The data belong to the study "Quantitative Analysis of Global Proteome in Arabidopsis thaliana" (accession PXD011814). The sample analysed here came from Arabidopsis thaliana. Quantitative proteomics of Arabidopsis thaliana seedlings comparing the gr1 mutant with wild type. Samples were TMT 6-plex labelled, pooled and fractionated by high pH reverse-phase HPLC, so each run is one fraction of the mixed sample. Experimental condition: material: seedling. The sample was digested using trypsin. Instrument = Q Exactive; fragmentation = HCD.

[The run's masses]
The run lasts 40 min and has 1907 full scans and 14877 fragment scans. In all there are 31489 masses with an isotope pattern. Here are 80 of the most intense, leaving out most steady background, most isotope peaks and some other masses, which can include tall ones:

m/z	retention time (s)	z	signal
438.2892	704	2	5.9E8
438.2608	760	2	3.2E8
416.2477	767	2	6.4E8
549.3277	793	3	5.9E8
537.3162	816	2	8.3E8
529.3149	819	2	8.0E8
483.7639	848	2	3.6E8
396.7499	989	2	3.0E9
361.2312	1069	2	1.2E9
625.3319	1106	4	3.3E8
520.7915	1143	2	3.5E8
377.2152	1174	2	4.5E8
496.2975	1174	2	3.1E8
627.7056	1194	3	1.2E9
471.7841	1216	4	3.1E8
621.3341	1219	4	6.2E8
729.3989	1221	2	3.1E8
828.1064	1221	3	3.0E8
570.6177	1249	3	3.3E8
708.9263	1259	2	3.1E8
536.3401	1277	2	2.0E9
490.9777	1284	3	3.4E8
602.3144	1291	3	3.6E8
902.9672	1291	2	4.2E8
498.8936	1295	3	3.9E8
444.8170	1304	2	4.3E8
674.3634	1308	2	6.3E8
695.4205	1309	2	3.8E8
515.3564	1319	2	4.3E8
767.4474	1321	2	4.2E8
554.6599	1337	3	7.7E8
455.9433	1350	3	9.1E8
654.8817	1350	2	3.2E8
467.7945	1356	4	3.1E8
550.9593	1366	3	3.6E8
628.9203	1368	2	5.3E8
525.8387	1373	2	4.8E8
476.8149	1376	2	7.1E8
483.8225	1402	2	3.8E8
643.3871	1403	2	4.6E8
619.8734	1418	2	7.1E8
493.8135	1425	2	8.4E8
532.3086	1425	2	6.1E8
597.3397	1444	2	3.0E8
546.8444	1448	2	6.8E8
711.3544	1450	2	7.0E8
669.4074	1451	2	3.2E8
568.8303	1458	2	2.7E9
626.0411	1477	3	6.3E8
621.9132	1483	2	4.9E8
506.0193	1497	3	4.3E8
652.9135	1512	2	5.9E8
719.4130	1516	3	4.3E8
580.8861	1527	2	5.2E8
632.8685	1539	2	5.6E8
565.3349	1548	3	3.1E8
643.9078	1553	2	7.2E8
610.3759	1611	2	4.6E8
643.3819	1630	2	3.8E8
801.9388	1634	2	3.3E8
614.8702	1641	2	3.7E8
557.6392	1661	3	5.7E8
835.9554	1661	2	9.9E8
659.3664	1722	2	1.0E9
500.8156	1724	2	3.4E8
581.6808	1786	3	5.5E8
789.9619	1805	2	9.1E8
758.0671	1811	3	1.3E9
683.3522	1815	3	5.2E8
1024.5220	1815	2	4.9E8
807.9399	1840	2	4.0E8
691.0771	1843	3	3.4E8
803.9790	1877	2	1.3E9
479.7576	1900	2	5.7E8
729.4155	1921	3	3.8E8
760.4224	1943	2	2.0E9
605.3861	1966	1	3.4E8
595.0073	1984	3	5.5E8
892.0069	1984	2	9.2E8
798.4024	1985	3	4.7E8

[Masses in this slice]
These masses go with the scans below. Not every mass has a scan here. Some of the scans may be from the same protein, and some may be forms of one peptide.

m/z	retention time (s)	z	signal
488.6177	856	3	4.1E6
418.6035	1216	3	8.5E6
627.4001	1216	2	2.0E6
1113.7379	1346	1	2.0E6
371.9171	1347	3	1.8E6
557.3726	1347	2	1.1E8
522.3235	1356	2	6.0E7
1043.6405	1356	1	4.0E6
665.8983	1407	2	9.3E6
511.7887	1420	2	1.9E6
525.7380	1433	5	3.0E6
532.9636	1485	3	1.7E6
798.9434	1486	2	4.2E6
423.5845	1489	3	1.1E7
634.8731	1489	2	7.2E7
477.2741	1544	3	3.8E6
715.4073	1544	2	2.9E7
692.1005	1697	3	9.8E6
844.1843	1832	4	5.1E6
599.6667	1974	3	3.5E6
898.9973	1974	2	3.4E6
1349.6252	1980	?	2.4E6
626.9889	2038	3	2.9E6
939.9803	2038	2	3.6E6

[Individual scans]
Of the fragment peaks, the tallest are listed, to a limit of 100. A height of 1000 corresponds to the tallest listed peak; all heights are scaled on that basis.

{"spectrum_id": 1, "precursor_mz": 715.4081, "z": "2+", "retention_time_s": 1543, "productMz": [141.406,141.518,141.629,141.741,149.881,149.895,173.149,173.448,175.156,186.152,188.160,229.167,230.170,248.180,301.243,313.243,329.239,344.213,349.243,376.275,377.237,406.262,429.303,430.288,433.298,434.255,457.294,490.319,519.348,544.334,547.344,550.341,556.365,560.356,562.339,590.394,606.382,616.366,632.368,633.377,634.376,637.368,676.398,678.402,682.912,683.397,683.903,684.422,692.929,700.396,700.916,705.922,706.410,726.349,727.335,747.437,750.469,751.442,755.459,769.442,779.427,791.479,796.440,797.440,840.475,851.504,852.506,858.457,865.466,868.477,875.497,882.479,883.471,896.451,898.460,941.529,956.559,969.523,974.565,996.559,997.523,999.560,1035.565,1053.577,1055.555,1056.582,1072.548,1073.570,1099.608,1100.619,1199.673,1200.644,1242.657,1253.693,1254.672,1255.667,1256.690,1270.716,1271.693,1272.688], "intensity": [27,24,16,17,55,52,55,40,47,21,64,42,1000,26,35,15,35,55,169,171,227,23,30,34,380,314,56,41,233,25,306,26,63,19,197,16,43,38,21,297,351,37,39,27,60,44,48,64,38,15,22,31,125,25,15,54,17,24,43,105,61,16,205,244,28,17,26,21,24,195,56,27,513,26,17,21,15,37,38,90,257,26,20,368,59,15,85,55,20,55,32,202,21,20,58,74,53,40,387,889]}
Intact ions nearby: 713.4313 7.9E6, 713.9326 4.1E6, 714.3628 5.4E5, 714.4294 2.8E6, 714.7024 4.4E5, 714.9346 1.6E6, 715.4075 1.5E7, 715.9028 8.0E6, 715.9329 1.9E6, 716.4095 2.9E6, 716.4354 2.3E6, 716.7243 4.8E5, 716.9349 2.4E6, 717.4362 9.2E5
Marked peaks: {"376.28": "y1+", "433.30": "y2+", "562.34": "y3+", "633.38": "y4+", "796.44": "y5+", "883.47": "y6+", "996.56": "y7+", "1053.58": "y8+", "377.24": "b1+", "434.26": "b2+", "547.34": "b3+", "634.38": "b4+", "797.44": "b5+", "868.48": "b6+", "997.52": "b7+", "544.33": "y3-H2O+", "865.47": "y6-H2O+", "1035.57": "y8-H2O+", "616.37": "b4-H2O+", "779.43": "b5-H2O+", "349.24": "a1+", "406.26": "a2+", "519.35": "a3+", "606.38": "a4+", "769.44": "a5+", "969.52": "a7+", "230.17": "tag ion"}
Ranked matches: {"(tmt)-FGISYAEGK(tmt)": "very strong"}
From: Probable aldo-keto reductase 4 (At1g60710, Q93ZN2)

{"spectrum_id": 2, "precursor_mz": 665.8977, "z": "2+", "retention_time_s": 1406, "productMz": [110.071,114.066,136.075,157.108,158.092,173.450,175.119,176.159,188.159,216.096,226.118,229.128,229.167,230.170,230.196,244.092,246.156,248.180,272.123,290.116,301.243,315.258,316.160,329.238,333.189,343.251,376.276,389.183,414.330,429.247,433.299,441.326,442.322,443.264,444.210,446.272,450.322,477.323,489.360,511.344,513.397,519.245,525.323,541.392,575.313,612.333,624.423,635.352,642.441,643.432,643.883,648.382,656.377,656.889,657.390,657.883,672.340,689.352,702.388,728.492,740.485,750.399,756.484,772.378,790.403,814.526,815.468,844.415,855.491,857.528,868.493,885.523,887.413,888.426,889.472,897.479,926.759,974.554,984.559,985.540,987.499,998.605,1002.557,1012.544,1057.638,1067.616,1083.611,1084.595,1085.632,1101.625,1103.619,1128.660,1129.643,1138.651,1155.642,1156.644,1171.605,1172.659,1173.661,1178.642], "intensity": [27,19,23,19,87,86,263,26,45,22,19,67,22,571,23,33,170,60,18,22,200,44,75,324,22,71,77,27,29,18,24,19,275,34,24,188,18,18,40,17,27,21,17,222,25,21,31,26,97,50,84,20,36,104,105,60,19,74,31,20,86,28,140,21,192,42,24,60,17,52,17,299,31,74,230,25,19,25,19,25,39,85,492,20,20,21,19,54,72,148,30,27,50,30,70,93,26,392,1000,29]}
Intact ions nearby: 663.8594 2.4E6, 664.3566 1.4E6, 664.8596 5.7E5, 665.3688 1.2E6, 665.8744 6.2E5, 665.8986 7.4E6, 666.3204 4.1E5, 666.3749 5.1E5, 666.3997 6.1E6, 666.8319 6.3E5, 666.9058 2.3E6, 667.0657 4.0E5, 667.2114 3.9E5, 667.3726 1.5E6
Marked peaks: {"175.12": "y1+", "246.16": "y2+", "333.19": "y3+", "446.27": "y4+", "575.31": "y5+", "689.35": "y6+", "790.40": "y7+", "889.47": "y8+", "1002.56": "y9+", "329.24": "b1+", "442.32": "b2+", "541.39": "b3+", "642.44": "b4+", "756.48": "b5+", "885.52": "b6+", "998.61": "b7+", "1085.63": "b8+", "157.11": "y1-H2O+", "158.09": "y1-NH3+", "229.13": "y2-NH3+", "316.16": "y3-NH3+", "429.25": "y4-NH3+", "624.42": "b4-H2O+", "868.49": "b6-NH3+", "301.24": "a1+", "414.33": "a2+", "513.40": "a3+", "857.53": "a6+", "1057.64": "a8+", "656.89": "parent-H2O++", "657.39": "parent-NH3++", "216.10": "int(TN)", "244.09": "int(NE)", "444.21": "int(VTNE)", "230.17": "tag ion"}
Ranked matches: {"(tmt)-VLVTNELSAR": "very strong"}
From: DEAD-box ATP-dependent RNA helicase 47, mitochondrial (RH47, Q8W4E1)

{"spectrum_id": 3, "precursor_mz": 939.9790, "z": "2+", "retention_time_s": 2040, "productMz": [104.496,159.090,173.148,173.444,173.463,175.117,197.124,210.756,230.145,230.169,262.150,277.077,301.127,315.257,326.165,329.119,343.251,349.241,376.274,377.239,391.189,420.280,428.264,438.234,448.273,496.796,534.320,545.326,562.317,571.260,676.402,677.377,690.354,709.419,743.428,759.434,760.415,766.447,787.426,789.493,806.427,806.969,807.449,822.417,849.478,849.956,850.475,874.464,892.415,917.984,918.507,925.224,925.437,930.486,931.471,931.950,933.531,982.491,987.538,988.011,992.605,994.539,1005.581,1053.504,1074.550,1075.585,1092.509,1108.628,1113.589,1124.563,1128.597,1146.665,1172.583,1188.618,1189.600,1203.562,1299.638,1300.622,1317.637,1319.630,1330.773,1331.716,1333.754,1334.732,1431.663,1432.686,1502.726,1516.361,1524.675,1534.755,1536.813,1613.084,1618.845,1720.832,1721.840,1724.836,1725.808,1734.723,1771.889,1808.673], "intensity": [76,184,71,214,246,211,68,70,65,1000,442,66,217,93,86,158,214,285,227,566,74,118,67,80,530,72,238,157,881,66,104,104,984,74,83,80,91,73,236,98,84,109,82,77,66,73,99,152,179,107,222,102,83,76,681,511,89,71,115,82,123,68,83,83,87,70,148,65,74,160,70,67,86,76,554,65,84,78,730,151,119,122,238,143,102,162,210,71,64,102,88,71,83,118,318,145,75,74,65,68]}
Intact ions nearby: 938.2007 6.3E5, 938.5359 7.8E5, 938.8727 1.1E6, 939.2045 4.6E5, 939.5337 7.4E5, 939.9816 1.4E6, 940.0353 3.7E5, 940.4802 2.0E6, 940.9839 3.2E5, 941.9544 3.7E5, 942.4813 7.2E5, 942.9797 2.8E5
Marked peaks: {"175.12": "y1+", "262.15": "y2+", "391.19": "y3+", "690.35": "y5+", "892.42": "y7+", "1317.64": "y11+", "1431.66": "y12+", "1502.73": "y13+", "377.24": "b1+", "448.27": "b2+", "562.32": "b3+", "787.43": "b5+", "874.46": "b6+", "987.54": "b7+", "1189.60": "b9+", "1203.56": "y10-NH3+", "1299.64": "y11-H2O+", "1300.62": "y11-NH3+", "1172.58": "b9-NH3+", "349.24": "a1+", "420.28": "a2+", "534.32": "a3+", "759.43": "a5+", "931.47": "parent-NH3++", "159.09": "Imm-W", "230.17": "tag ion"}
Ranked matches: {"(tmt)-FANPQSLSDWLESR": "very strong"}
From: Uncharacterized protein (At5g24460, A0A654G3Z0)

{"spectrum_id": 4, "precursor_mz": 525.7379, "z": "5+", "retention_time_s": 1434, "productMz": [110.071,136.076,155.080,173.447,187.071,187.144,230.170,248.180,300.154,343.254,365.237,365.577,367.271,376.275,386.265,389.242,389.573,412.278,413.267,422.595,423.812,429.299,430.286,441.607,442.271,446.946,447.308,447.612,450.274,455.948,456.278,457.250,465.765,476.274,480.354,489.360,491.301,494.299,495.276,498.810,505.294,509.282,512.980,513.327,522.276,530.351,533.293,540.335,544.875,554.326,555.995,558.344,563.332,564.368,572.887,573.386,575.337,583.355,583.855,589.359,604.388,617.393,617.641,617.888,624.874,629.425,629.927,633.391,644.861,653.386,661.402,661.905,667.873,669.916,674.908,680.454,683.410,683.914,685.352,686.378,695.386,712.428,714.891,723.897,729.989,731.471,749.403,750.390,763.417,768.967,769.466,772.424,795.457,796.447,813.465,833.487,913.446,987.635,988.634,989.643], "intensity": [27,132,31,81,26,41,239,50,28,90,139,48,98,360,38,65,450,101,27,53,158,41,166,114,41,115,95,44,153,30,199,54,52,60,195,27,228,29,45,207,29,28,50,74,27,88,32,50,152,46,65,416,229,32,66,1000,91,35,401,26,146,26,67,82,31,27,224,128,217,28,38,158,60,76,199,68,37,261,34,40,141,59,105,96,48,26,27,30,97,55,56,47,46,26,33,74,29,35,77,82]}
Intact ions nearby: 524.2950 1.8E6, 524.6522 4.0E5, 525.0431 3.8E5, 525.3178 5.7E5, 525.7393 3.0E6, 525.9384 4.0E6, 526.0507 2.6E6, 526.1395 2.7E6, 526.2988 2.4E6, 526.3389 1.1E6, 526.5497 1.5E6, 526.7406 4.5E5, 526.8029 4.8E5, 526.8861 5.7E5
Marked peaks: {"376.28": "y1+", "367.27": "y2++", "423.81": "y3++", "480.35": "y4++", "544.88": "y5++", "573.39": "y6++", "629.93": "y7++", "680.45": "y8++", "729.99": "y9++", "583.86": "b7++", "389.57": "b7+++", "633.39": "b8++", "422.60": "b8+++", "683.91": "b9++", "456.28": "b9+++", "768.97": "b11++", "512.98": "b11+++", "833.49": "b12++", "556.00": "b12+++", "412.28": "b3-NH3++", "575.34": "b7-NH3++", "624.87": "b8-NH3++", "674.91": "b9-H2O++", "155.08": "int(PG)", "187.07": "int(GE)", "300.15": "int(IGE)", "230.17": "tag ion", "769.47": "b11++ M+1"}
Ranked matches: {"(tmt)-RPK(tmt)PGGDVTIGELLK(tmt)K(tmt)": "very strong"}
From: Phospholipase D alpha 1 (PLDALPHA1, Q38882)

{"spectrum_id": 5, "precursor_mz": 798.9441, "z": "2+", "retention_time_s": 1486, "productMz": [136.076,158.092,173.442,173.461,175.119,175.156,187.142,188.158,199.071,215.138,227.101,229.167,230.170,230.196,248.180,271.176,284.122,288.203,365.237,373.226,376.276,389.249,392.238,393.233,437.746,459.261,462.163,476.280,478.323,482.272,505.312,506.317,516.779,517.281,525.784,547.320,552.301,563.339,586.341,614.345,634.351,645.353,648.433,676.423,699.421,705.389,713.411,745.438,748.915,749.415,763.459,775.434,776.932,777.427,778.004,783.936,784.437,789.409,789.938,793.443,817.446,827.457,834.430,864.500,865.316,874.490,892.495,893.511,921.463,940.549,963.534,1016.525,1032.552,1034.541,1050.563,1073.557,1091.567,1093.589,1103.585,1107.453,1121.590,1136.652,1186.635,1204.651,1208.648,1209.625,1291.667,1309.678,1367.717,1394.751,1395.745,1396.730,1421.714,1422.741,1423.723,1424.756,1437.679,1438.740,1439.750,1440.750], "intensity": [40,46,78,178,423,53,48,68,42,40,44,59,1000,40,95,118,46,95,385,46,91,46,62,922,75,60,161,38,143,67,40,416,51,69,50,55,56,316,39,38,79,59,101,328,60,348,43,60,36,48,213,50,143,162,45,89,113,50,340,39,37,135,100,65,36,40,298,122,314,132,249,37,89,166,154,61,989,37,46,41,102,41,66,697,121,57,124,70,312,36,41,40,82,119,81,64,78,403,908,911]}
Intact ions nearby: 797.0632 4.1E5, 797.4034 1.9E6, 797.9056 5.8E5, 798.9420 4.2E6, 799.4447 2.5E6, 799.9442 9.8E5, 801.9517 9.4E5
Marked peaks: {"175.12": "y1+", "288.20": "y2+", "389.25": "y3+", "476.28": "y4+", "547.32": "y5+", "634.35": "y6+", "705.39": "y7+", "834.43": "y8+", "921.46": "y9+", "1034.54": "y10+", "1091.57": "y11+", "1204.65": "y12+", "393.23": "b1+", "506.32": "b2+", "563.34": "b3+", "676.42": "b4+", "763.46": "b5+", "892.50": "b6+", "963.53": "b7+", "1050.56": "b8+", "1121.59": "b9+", "1208.65": "b10+", "1309.68": "b11+", "158.09": "y1-NH3+", "271.18": "y2-NH3+", "459.26": "y4-NH3+", "1016.53": "y10-H2O+", "1073.56": "y11-H2O+", "1186.64": "y12-H2O+", "745.44": "b5-H2O+", "874.49": "b6-H2O+", "1032.55": "b8-H2O+", "1103.59": "b9-H2O+", "1291.67": "b11-H2O+", "365.24": "a1+", "478.32": "a2+", "864.50": "a6+", "789.94": "parent-H2O++", "187.14": "int(TI-CO)", "215.14": "int(TI)", "136.08": "Imm-Y", "230.17": "tag ion"}
Ranked matches: {"(tmt)-YIGLSEASASTIR": "very strong"}
From: Probable aldo-keto reductase 4 (At1g60710, Q93ZN2) (or a close relative)

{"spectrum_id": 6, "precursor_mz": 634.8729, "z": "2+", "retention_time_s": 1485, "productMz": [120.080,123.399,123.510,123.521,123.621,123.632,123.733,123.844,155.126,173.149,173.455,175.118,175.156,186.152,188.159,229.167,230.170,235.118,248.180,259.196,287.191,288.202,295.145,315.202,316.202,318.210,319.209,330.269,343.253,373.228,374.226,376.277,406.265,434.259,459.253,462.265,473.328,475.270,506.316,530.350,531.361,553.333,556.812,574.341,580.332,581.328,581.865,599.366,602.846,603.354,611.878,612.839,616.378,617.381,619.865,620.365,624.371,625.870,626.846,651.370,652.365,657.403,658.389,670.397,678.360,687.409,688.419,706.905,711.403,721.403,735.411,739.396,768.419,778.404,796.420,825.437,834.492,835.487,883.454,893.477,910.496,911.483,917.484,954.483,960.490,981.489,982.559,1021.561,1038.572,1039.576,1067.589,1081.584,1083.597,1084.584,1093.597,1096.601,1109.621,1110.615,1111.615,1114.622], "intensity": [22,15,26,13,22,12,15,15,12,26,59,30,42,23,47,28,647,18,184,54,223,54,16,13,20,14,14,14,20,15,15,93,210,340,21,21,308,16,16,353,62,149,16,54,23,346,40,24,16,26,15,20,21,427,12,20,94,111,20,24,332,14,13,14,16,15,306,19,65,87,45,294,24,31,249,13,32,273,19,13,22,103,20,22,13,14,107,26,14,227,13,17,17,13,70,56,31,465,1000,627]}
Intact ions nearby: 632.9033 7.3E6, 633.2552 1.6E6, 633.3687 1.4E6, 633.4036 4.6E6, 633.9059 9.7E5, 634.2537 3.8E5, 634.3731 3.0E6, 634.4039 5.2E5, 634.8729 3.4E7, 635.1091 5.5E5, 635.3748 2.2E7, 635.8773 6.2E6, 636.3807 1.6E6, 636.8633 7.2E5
Marked peaks: {"376.28": "y1+", "473.33": "y2+", "530.35": "y3+", "617.38": "y4+", "688.42": "y5+", "835.49": "y6+", "982.56": "y7+", "287.19": "b1+", "434.26": "b2+", "581.33": "b3+", "652.37": "b4+", "739.40": "b5+", "796.42": "b6+", "893.48": "b7+", "599.37": "y4-H2O+", "778.40": "b6-H2O+", "259.20": "a1+", "406.27": "a2+", "553.33": "a3+", "624.37": "a4+", "711.40": "a5+", "768.42": "a6+", "625.87": "parent-H2O++", "295.15": "int(FF)", "120.08": "Imm-F", "230.17": "tag ion"}
Ranked matches: {"(tmt)-GFFASGPK(tmt)": "very strong"}
From: Probable aldo-keto reductase 4 (At1g60710, Q93ZN2) (or a close relative)

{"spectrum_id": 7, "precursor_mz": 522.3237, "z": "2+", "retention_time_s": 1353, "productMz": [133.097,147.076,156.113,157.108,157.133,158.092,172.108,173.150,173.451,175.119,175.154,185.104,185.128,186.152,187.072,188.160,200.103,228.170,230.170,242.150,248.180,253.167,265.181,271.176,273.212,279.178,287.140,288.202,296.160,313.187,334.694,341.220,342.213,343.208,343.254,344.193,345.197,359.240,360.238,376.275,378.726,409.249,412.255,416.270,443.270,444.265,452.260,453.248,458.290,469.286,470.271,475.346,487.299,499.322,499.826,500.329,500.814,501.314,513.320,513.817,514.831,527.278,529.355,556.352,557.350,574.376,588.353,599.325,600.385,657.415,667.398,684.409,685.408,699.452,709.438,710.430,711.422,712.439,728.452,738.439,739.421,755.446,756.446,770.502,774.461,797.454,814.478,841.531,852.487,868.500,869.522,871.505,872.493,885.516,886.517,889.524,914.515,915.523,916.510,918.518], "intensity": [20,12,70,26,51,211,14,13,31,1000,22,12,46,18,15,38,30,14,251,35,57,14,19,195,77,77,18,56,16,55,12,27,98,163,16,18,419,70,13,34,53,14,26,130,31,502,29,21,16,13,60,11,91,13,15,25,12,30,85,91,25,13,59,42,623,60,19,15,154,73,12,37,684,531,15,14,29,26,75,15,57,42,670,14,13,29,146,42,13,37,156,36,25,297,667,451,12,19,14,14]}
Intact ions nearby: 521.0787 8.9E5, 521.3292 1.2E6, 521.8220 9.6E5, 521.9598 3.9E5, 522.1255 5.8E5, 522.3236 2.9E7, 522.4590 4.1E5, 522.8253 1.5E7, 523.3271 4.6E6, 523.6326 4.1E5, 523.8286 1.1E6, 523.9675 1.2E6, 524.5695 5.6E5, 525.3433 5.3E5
Marked peaks: {"175.12": "y1+", "288.20": "y2+", "359.24": "y3+", "487.30": "y4+", "600.39": "y5+", "699.45": "y6+", "345.20": "b1+", "444.27": "b2+", "557.35": "b3+", "685.41": "b4+", "756.45": "b5+", "869.52": "b6+", "157.11": "y1-H2O+", "158.09": "y1-NH3+", "271.18": "y2-NH3+", "342.21": "y3-NH3+", "469.29": "y4-H2O+", "470.27": "y4-NH3+", "667.40": "b4-H2O+", "738.44": "b5-H2O+", "739.42": "b5-NH3+", "416.27": "a2+", "529.36": "a3+", "657.42": "a4+", "728.45": "a5+", "841.53": "a6+", "513.32": "parent-H2O++", "157.13": "int(AL-CO)", "172.11": "int(QA-CO)", "185.13": "int(AL)", "200.10": "int(QA)", "242.15": "int(IQ)", "313.19": "int(IQA)", "341.22": "int(VIQ)", "412.26": "int(VIQA)", "230.17": "tag ion"}
Ranked matches: {"(tmt)-DVIQALR": "very strong"}
From: Phospholipase D alpha 1 (PLDALPHA1, Q38882)

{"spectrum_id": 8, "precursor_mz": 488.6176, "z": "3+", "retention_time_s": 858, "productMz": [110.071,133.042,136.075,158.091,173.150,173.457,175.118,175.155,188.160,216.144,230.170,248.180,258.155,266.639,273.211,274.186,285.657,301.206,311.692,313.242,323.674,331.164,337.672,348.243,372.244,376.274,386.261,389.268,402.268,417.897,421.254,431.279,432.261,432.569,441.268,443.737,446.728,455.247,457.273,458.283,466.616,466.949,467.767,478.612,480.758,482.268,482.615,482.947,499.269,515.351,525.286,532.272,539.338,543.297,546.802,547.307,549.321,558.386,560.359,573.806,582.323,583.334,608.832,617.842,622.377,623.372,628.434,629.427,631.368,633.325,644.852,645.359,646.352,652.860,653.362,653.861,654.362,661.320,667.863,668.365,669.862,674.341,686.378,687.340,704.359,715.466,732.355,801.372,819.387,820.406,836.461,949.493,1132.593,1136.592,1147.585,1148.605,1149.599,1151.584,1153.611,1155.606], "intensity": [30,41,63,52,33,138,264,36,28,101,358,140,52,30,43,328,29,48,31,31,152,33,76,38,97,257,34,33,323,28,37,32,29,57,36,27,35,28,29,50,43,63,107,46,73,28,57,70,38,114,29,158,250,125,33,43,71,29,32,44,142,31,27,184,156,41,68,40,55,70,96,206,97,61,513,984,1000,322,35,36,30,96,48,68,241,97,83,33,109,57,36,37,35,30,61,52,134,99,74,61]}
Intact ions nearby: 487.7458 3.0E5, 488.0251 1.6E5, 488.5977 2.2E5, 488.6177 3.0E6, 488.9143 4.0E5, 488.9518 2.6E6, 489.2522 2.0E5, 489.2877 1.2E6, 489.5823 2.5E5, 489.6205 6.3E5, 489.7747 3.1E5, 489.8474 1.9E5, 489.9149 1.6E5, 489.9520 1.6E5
Marked peaks: {"175.12": "y1+", "402.27": "y5++", "546.80": "y7++", "582.32": "y8++", "301.21": "b1+", "372.24": "b2+", "532.27": "b3+", "661.32": "b4+", "732.36": "b5+", "819.39": "b6+", "645.36": "b8++", "158.09": "y1-NH3+", "515.35": "y2-NH3+", "628.43": "y3-NH3+", "715.47": "y4-NH3+", "573.81": "y8-NH3++", "801.37": "b6-H2O+", "273.21": "a1+", "633.33": "a4+", "704.36": "a5+", "482.62": "parent-H2O+++", "482.95": "parent-NH3+++", "133.04": "Imm-C(cam)", "230.17": "tag ion", "547.31": "y7++ M+1"}
Ranked matches: {"(tmt)-AAC(cam)EASLK(tmt)R": "very strong"}
From: Probable aldo-keto reductase 4 (At1g60710, Q93ZN2) (or a close relative)

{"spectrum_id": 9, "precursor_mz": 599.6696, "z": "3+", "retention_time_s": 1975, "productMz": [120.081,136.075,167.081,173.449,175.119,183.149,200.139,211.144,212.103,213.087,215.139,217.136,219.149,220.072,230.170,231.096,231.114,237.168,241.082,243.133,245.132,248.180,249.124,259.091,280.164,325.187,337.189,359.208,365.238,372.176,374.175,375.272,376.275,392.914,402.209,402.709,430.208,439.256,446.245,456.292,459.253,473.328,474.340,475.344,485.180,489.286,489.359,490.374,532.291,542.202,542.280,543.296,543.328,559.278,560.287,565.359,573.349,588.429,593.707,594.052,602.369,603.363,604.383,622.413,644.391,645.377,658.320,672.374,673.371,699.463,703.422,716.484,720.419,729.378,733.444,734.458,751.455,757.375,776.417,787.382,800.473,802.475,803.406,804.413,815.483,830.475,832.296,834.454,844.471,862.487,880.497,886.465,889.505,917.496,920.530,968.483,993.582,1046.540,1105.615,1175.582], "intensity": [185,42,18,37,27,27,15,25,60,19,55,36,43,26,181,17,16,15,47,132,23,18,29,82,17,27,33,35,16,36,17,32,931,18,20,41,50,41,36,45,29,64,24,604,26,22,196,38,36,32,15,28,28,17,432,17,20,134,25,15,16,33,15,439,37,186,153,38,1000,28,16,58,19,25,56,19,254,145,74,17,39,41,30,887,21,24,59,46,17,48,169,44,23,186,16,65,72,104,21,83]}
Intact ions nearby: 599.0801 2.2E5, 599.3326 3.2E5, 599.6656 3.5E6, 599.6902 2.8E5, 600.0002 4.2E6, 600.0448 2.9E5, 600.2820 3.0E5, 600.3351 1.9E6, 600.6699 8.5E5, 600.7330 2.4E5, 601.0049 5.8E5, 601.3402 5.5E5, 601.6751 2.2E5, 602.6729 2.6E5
Marked peaks: {"376.28": "y1+", "475.34": "y2+", "622.41": "y3+", "751.46": "y4+", "880.50": "y5+", "993.58": "y6+", "446.25": "b2+", "560.29": "b3+", "673.37": "b4+", "804.41": "b5+", "917.50": "b6+", "1046.54": "b7+", "1175.58": "b8+", "733.44": "y4-H2O+", "862.49": "y5-H2O+", "542.28": "b3-H2O+", "787.38": "b5-NH3+", "532.29": "a3+", "645.38": "a4+", "776.42": "a5+", "889.51": "a6+", "215.14": "int(LE-CO)", "217.14": "int(LM-CO)", "231.10": "int(EE-CO)", "241.08": "int(EE-H2O)", "243.13": "int(LE)", "245.13": "int(LM)", "259.09": "int(EE)", "372.18": "int(LEE)", "374.18": "int(MLE)", "120.08": "Imm-F", "230.17": "tag ion"}
Ranked matches: {"(tmt)-ESNLMLEEFVK(tmt)": "very strong"}
From: Sirohydrochlorin ferrochelatase, chloroplastic (SIRB, Q84JH7)

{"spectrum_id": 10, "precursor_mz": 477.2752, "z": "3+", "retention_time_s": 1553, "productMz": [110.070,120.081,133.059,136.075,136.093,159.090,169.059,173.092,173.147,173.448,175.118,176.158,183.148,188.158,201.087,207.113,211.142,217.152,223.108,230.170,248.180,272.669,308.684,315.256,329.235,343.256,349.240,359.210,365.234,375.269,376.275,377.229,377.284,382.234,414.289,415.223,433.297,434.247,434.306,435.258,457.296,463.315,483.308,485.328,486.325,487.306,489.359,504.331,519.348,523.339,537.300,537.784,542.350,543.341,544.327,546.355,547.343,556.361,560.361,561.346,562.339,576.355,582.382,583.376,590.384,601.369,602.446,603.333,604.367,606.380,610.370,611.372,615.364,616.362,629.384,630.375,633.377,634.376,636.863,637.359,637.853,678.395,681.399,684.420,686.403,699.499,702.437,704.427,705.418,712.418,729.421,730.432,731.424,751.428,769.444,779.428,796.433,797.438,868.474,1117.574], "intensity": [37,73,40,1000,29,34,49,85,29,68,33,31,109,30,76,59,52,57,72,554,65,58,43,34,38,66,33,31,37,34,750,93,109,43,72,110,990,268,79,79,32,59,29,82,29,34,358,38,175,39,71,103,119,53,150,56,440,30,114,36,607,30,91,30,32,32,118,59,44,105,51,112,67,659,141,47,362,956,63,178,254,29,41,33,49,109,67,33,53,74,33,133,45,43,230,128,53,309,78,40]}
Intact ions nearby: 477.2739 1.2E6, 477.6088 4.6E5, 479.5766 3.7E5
Same neutral mass as scan 1, in a different charge state and at about the same time. The peaks in common include scan 1's b4+, b5+, b6+, y1+, y2+, y3+, y4+ and y5+.
Marked peaks: {"376.28": "y1+", "433.30": "y2+", "217.15": "y2++", "562.34": "y3+", "633.38": "y4+", "796.43": "y5+", "547.34": "b3+", "634.38": "b4+", "797.44": "b5+", "868.47": "b6+", "544.33": "y3-H2O+", "272.67": "y3-H2O++", "615.36": "y4-H2O+", "616.36": "b4-H2O+", "779.43": "b5-H2O+", "349.24": "a1+", "519.35": "a3+", "606.38": "a4+", "769.44": "a5+", "173.09": "int(AE-CO)", "201.09": "int(AE)", "120.08": "Imm-F", "136.08": "Imm-Y", "230.17": "tag ion"}
Ranked matches: {"(tmt)-FGISYAEGK(tmt)": "very strong"}
From: Probable aldo-keto reductase 4 (At1g60710, Q93ZN2)

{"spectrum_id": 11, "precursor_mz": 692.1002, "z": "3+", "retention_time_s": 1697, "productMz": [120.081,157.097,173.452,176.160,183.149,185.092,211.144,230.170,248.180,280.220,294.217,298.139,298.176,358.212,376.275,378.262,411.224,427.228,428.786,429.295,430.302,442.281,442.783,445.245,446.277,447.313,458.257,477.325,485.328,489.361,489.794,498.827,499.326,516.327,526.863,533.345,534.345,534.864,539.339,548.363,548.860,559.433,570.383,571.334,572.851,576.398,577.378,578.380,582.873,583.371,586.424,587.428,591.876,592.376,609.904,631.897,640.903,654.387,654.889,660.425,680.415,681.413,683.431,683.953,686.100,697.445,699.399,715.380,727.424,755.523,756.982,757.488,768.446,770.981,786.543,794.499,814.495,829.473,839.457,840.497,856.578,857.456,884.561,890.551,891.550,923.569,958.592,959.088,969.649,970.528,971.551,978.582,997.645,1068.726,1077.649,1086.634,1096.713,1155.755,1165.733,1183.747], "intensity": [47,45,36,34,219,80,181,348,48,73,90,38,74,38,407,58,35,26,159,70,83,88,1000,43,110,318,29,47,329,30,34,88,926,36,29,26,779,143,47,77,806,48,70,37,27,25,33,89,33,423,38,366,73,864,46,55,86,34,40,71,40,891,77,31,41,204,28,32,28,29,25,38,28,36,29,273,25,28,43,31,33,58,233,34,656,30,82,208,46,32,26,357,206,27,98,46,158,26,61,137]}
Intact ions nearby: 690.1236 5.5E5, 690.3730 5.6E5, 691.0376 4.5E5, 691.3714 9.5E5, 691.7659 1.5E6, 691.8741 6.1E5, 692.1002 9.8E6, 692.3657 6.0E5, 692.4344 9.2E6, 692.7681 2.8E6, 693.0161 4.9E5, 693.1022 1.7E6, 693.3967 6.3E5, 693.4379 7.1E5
Marked peaks: {"376.28": "y1+", "447.31": "y2+", "534.35": "y3+", "681.41": "y4+", "794.50": "y5+", "891.55": "y6+", "446.28": "y6++", "978.58": "y7+", "489.79": "y7++", "1077.65": "y8+", "587.43": "b1+", "294.22": "b1++", "755.52": "b3+", "378.26": "b3++", "884.56": "b4+", "442.78": "b4++", "997.65": "b5+", "499.33": "b5++", "1096.71": "b6+", "548.86": "b6++", "1183.75": "b7+", "592.38": "b7++", "640.90": "b8++", "697.45": "b9++", "770.98": "b10++", "814.50": "b11++", "1165.73": "b7-H2O+", "583.37": "b7-H2O++", "631.90": "b8-H2O++", "559.43": "a1+", "969.65": "a5+", "1155.76": "a7+", "686.10": "parent-H2O+++", "157.10": "int(SP-CO)", "183.15": "int(PL-CO)", "185.09": "int(SP)", "211.14": "int(PL)", "298.14": "int(PAE)", "298.18": "int(SPL)", "358.21": "int(PLF)", "411.22": "int(PAEI)", "445.25": "int(SPLF)", "120.08": "Imm-F", "230.17": "tag ion"}
Ranked matches: {"(tmt)-K(tmt)PAEIVSPLFSAK(tmt)": "very strong"}
From: DEAD-box ATP-dependent RNA helicase 47, mitochondrial (RH47, Q8W4E1)

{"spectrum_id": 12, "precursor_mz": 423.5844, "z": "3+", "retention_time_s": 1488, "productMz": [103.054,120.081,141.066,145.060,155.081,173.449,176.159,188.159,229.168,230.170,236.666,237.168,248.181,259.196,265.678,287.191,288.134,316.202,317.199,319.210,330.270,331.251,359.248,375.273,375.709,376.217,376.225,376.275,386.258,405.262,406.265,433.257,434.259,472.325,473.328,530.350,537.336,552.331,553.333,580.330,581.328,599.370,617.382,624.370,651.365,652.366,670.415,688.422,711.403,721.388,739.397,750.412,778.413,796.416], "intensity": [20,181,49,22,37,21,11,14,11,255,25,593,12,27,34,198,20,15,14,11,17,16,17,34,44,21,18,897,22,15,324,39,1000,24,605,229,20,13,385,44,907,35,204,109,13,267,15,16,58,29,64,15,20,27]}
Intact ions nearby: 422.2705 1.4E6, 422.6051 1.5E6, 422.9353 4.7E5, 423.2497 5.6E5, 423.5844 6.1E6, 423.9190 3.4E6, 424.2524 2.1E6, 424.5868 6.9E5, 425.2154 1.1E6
The same neutral mass as scan 6, in a different charge state and at about the same time. The peaks in common include scan 6's b4+, b5+, b6+, y1+, y2+, y3+, y4+ and y5+.
Marked peaks: {"376.28": "y1+", "473.33": "y2+", "237.17": "y2++", "530.35": "y3+", "265.68": "y3++", "617.38": "y4+", "688.42": "y5+", "287.19": "b1+", "434.26": "b2+", "581.33": "b3+", "652.37": "b4+", "739.40": "b5+", "796.42": "b6+", "359.25": "y1-NH3+", "599.37": "y4-H2O+", "721.39": "b5-H2O+", "778.41": "b6-H2O+", "259.20": "a1+", "406.27": "a2+", "553.33": "a3+", "624.37": "a4+", "711.40": "a5+", "145.06": "int(SG)", "155.08": "int(GP)", "120.08": "Imm-F", "230.17": "tag ion"}
Ranked matches: {"(tmt)-GFFASGPK(tmt)": "very strong"}
From: Probable aldo-keto reductase 4 (At1g60710, Q93ZN2) (or a close relative)

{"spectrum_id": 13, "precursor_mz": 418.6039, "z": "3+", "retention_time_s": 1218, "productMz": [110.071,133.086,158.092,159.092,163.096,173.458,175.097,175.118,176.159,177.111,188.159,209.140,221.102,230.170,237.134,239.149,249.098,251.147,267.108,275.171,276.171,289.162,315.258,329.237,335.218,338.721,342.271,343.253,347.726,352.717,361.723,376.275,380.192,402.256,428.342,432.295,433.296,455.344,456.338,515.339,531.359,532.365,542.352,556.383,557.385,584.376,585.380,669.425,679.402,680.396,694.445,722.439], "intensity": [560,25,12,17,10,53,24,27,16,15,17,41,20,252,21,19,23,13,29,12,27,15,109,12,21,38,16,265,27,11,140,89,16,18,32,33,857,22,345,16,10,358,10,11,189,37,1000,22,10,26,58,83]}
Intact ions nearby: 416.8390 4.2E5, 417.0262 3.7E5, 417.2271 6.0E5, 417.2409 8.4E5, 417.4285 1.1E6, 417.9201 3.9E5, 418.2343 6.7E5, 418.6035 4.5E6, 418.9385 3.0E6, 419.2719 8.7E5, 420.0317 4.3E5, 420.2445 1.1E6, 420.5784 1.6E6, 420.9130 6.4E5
Marked peaks: {"376.28": "y1+", "433.30": "y2+", "532.37": "y3+", "669.43": "y4+", "335.22": "y4++", "343.25": "b1+", "456.34": "b2+", "585.38": "b3+", "722.44": "b4+", "361.72": "b4++", "515.34": "y3-NH3+", "352.72": "b4-H2O++", "402.26": "b5-H2O++", "315.26": "a1+", "428.34": "a2+", "557.39": "a3+", "694.45": "a4+", "209.14": "int(HV-CO)", "237.13": "int(HV)", "249.10": "int(EH-H2O)", "267.11": "int(EH)", "380.19": "int(LEH)", "110.07": "Imm-H", "230.17": "tag ion"}
Ranked matches: {"(tmt)-ILEHVGK(tmt)": "very strong"}
From: DEAD-box ATP-dependent RNA helicase 47, mitochondrial (RH47, Q8W4E1)

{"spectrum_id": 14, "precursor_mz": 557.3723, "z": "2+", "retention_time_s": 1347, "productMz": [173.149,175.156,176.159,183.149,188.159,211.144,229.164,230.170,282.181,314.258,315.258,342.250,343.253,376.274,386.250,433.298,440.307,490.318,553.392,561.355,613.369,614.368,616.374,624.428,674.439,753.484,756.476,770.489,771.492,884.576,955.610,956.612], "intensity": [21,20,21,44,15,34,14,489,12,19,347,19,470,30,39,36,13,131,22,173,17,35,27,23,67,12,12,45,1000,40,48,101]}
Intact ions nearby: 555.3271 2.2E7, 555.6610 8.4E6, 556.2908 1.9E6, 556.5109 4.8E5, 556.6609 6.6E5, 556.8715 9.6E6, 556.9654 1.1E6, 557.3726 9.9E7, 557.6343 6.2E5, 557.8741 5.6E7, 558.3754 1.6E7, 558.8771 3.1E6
Marked peaks: {"376.27": "y1+", "433.30": "y2+", "490.32": "y3+", "561.36": "y4+", "674.44": "y5+", "771.49": "y6+", "386.25": "y6++", "343.25": "b1+", "440.31": "b2+", "553.39": "b3+", "624.43": "b4+", "315.26": "a1+", "183.15": "int(PL-CO)", "211.14": "int(PL)", "282.18": "int(PLA)", "230.17": "tag ion"}
Ranked matches: {"(tmt)-IPLAGGK(tmt)": "very strong"}
From: Phospholipase D alpha 1 (PLDALPHA1, Q38882) (or a close relative)

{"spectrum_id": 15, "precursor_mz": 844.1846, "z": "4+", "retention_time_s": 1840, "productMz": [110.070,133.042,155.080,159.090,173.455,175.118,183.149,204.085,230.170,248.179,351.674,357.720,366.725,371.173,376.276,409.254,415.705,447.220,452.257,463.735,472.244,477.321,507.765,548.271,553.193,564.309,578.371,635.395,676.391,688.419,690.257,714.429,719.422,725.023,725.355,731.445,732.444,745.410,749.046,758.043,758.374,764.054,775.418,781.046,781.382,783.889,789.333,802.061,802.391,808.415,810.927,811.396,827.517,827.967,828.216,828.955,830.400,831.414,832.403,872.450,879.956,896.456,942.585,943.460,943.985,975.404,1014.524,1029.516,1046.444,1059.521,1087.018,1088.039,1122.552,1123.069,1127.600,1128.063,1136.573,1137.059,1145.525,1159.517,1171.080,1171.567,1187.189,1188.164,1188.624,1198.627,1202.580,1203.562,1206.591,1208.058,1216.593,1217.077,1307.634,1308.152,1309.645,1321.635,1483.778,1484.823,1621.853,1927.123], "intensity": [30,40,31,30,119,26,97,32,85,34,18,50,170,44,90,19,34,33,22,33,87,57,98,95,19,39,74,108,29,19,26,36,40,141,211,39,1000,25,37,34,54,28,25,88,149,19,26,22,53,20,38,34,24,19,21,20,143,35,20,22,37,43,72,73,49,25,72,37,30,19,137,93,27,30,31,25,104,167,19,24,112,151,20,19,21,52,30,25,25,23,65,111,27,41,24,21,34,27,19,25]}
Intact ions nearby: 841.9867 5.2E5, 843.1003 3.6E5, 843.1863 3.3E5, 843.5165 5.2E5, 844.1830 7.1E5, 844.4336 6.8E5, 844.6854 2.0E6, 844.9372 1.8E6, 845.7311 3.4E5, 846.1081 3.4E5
Marked peaks: {"376.28": "y1+", "477.32": "y2+", "578.37": "y3+", "635.40": "y4+", "732.44": "y5+", "366.73": "y5++", "942.59": "y7+", "447.22": "b2+", "548.27": "b3+", "830.40": "b6+", "1014.52": "b8+", "1127.60": "b9+", "1198.63": "b10+", "1483.78": "b12+", "810.93": "b13++", "1029.52": "b17++", "1087.02": "b18++", "725.02": "b18+++", "1136.57": "b19++", "758.04": "b19+++", "1216.59": "b20++", "811.40": "b20+++", "1321.64": "b22++", "714.43": "y5-H2O+", "357.72": "y5-H2O++", "827.52": "y6-H2O+", "1128.06": "b19-NH3++", "1208.06": "b20-NH3++", "155.08": "int(PG)", "371.17": "int(C(cam)PI)", "110.07": "Imm-H", "133.04": "Imm-C(cam)", "159.09": "Imm-W", "230.17": "tag ion", "725.36": "b18+++ M+1", "758.37": "b19+++ M+1"}
Ranked matches: {"(tmt)-GC(cam)TPGQLALAWVHHQGDDVC(cam)PIPGTTK(tmt)": "very strong"}
From: Probable aldo-keto reductase 4 (At1g60710, Q93ZN2)

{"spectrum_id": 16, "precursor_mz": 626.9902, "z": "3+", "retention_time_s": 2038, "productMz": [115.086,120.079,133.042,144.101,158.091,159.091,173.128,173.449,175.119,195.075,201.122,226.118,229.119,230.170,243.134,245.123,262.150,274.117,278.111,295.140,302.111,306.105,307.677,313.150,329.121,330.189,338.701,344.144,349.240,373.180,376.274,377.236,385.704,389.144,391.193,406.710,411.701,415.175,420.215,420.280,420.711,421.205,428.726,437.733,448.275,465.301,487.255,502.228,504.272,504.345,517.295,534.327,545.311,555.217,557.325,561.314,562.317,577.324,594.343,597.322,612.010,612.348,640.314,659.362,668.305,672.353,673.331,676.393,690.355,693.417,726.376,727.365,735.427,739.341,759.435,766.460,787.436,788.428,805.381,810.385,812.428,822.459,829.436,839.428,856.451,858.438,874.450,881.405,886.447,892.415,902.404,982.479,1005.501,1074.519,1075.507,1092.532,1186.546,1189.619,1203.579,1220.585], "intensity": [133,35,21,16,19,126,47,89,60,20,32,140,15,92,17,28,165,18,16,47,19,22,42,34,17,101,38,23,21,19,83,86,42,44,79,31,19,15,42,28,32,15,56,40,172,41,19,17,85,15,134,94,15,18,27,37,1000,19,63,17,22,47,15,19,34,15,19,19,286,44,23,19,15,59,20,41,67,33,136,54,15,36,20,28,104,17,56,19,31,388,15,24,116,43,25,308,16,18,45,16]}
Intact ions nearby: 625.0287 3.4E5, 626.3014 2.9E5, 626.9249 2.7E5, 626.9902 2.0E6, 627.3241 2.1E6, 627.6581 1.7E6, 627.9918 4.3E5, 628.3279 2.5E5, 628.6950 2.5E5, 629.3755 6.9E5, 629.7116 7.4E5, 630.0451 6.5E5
Same neutral mass as scan 3, in a different charge state and at about the same time. The peaks in common include scan 3's b5+, b6+, b9+, y1+, y2+, y3+, y5+ and y7+.
Marked peaks: {"175.12": "y1+", "262.15": "y2+", "391.19": "y3+", "504.27": "y4+", "690.36": "y5+", "805.38": "y6+", "892.42": "y7+", "1005.50": "y8+", "1092.53": "y9+", "1220.59": "y10+", "377.24": "b1+", "448.28": "b2+", "562.32": "b3+", "659.36": "b4+", "787.44": "b5+", "874.45": "b6+", "1189.62": "b9+", "158.09": "y1-NH3+", "245.12": "y2-NH3+", "373.18": "y3-H2O+", "487.26": "y4-NH3+", "672.35": "y5-H2O+", "673.33": "y5-NH3+", "1074.52": "y9-H2O+", "1075.51": "y9-NH3+", "1203.58": "y10-NH3+", "856.45": "b6-H2O+", "349.24": "a1+", "420.28": "a2+", "534.33": "a3+", "759.44": "a5+", "173.13": "int(SL-CO)", "201.12": "int(SL)", "226.12": "int(PQ)", "243.13": "int(LE)", "274.12": "int(DW-CO)", "295.14": "int(PQS-H2O)", "302.11": "int(DW)", "313.15": "int(PQS)", "389.14": "int(SDW)", "502.23": "int(LSDW)", "120.08": "Imm-F", "159.09": "Imm-W", "230.17": "tag ion"}
Ranked matches: {"(tmt)-FANPQSLSDWLESR": "very strong"}
From: Uncharacterized protein (At5g24460, A0A654G3Z0)

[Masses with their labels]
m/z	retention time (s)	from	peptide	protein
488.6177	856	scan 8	(tmt)-AAC(cam)EASLK(tmt)R	At1g60710 (or a close relative)
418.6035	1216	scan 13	(tmt)-ILEHVGK(tmt)	RH47
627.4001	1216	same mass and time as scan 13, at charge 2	(tmt)-ILEHVGK(tmt)	RH47
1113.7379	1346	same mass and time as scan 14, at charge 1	(tmt)-IPLAGGK(tmt)	PLDALPHA1 (or a close relative)
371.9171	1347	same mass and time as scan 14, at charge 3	(tmt)-IPLAGGK(tmt)	PLDALPHA1 (or a close relative)
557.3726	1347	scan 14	(tmt)-IPLAGGK(tmt)	PLDALPHA1 (or a close relative)
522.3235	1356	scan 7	(tmt)-DVIQALR	PLDALPHA1
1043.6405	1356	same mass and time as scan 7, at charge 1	(tmt)-DVIQALR	PLDALPHA1
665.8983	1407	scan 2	(tmt)-VLVTNELSAR	RH47
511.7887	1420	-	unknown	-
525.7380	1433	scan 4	(tmt)-RPK(tmt)PGGDVTIGELLK(tmt)K(tmt)	PLDALPHA1
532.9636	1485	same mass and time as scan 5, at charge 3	(tmt)-YIGLSEASASTIR	At1g60710 (or a close relative)
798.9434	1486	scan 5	(tmt)-YIGLSEASASTIR	At1g60710 (or a close relative)
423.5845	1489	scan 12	(tmt)-GFFASGPK(tmt)	At1g60710 (or a close relative)
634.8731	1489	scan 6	(tmt)-GFFASGPK(tmt)	At1g60710 (or a close relative)
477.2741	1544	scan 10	(tmt)-FGISYAEGK(tmt)	At1g60710
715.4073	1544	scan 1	(tmt)-FGISYAEGK(tmt)	At1g60710
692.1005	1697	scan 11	(tmt)-K(tmt)PAEIVSPLFSAK(tmt)	RH47
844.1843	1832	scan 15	(tmt)-GC(cam)TPGQLALAWVHHQGDDVC(cam)PIPGTTK(tmt)	At1g60710
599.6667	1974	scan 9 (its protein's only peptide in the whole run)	(tmt)-ESNLMLEEFVK(tmt)	SIRB (rests on one peptide)
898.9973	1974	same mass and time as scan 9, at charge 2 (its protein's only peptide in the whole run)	(tmt)-ESNLMLEEFVK(tmt)	SIRB (rests on one peptide)
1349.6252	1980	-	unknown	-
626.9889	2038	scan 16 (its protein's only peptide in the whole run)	(tmt)-FANPQSLSDWLESR	Uncharacterized protein (A0A654G3Z0) (rests on one peptide)
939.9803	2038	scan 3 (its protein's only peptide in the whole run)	(tmt)-FANPQSLSDWLESR	Uncharacterized protein (A0A654G3Z0) (rests on one peptide)

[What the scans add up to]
- Scans 1, 5, 6, 8, 10, 12 and 15: 5 peptides of Probable aldo-keto reductase 4 (At1g60710, Q93ZN2). These scans cover residues 90-98, 110-118, 156-168, 214-221 and 261-287 of its 345 residues. 3 of the peptides could also come from a close relative.
- Scans 2, 11 and 13: 3 peptides of DEAD-box ATP-dependent RNA helicase 47, mitochondrial (RH47, Q8W4E1). These scans cover residues 98-110, 291-297 and 460-469 of its 551 residues.
- Scans 4, 7 and 14: 3 peptides of Phospholipase D alpha 1 (PLDALPHA1, Q38882). These scans cover residues 198-204, 245-260 and 601-607 of its 810 residues. 1 of the peptides could also come from a close relative.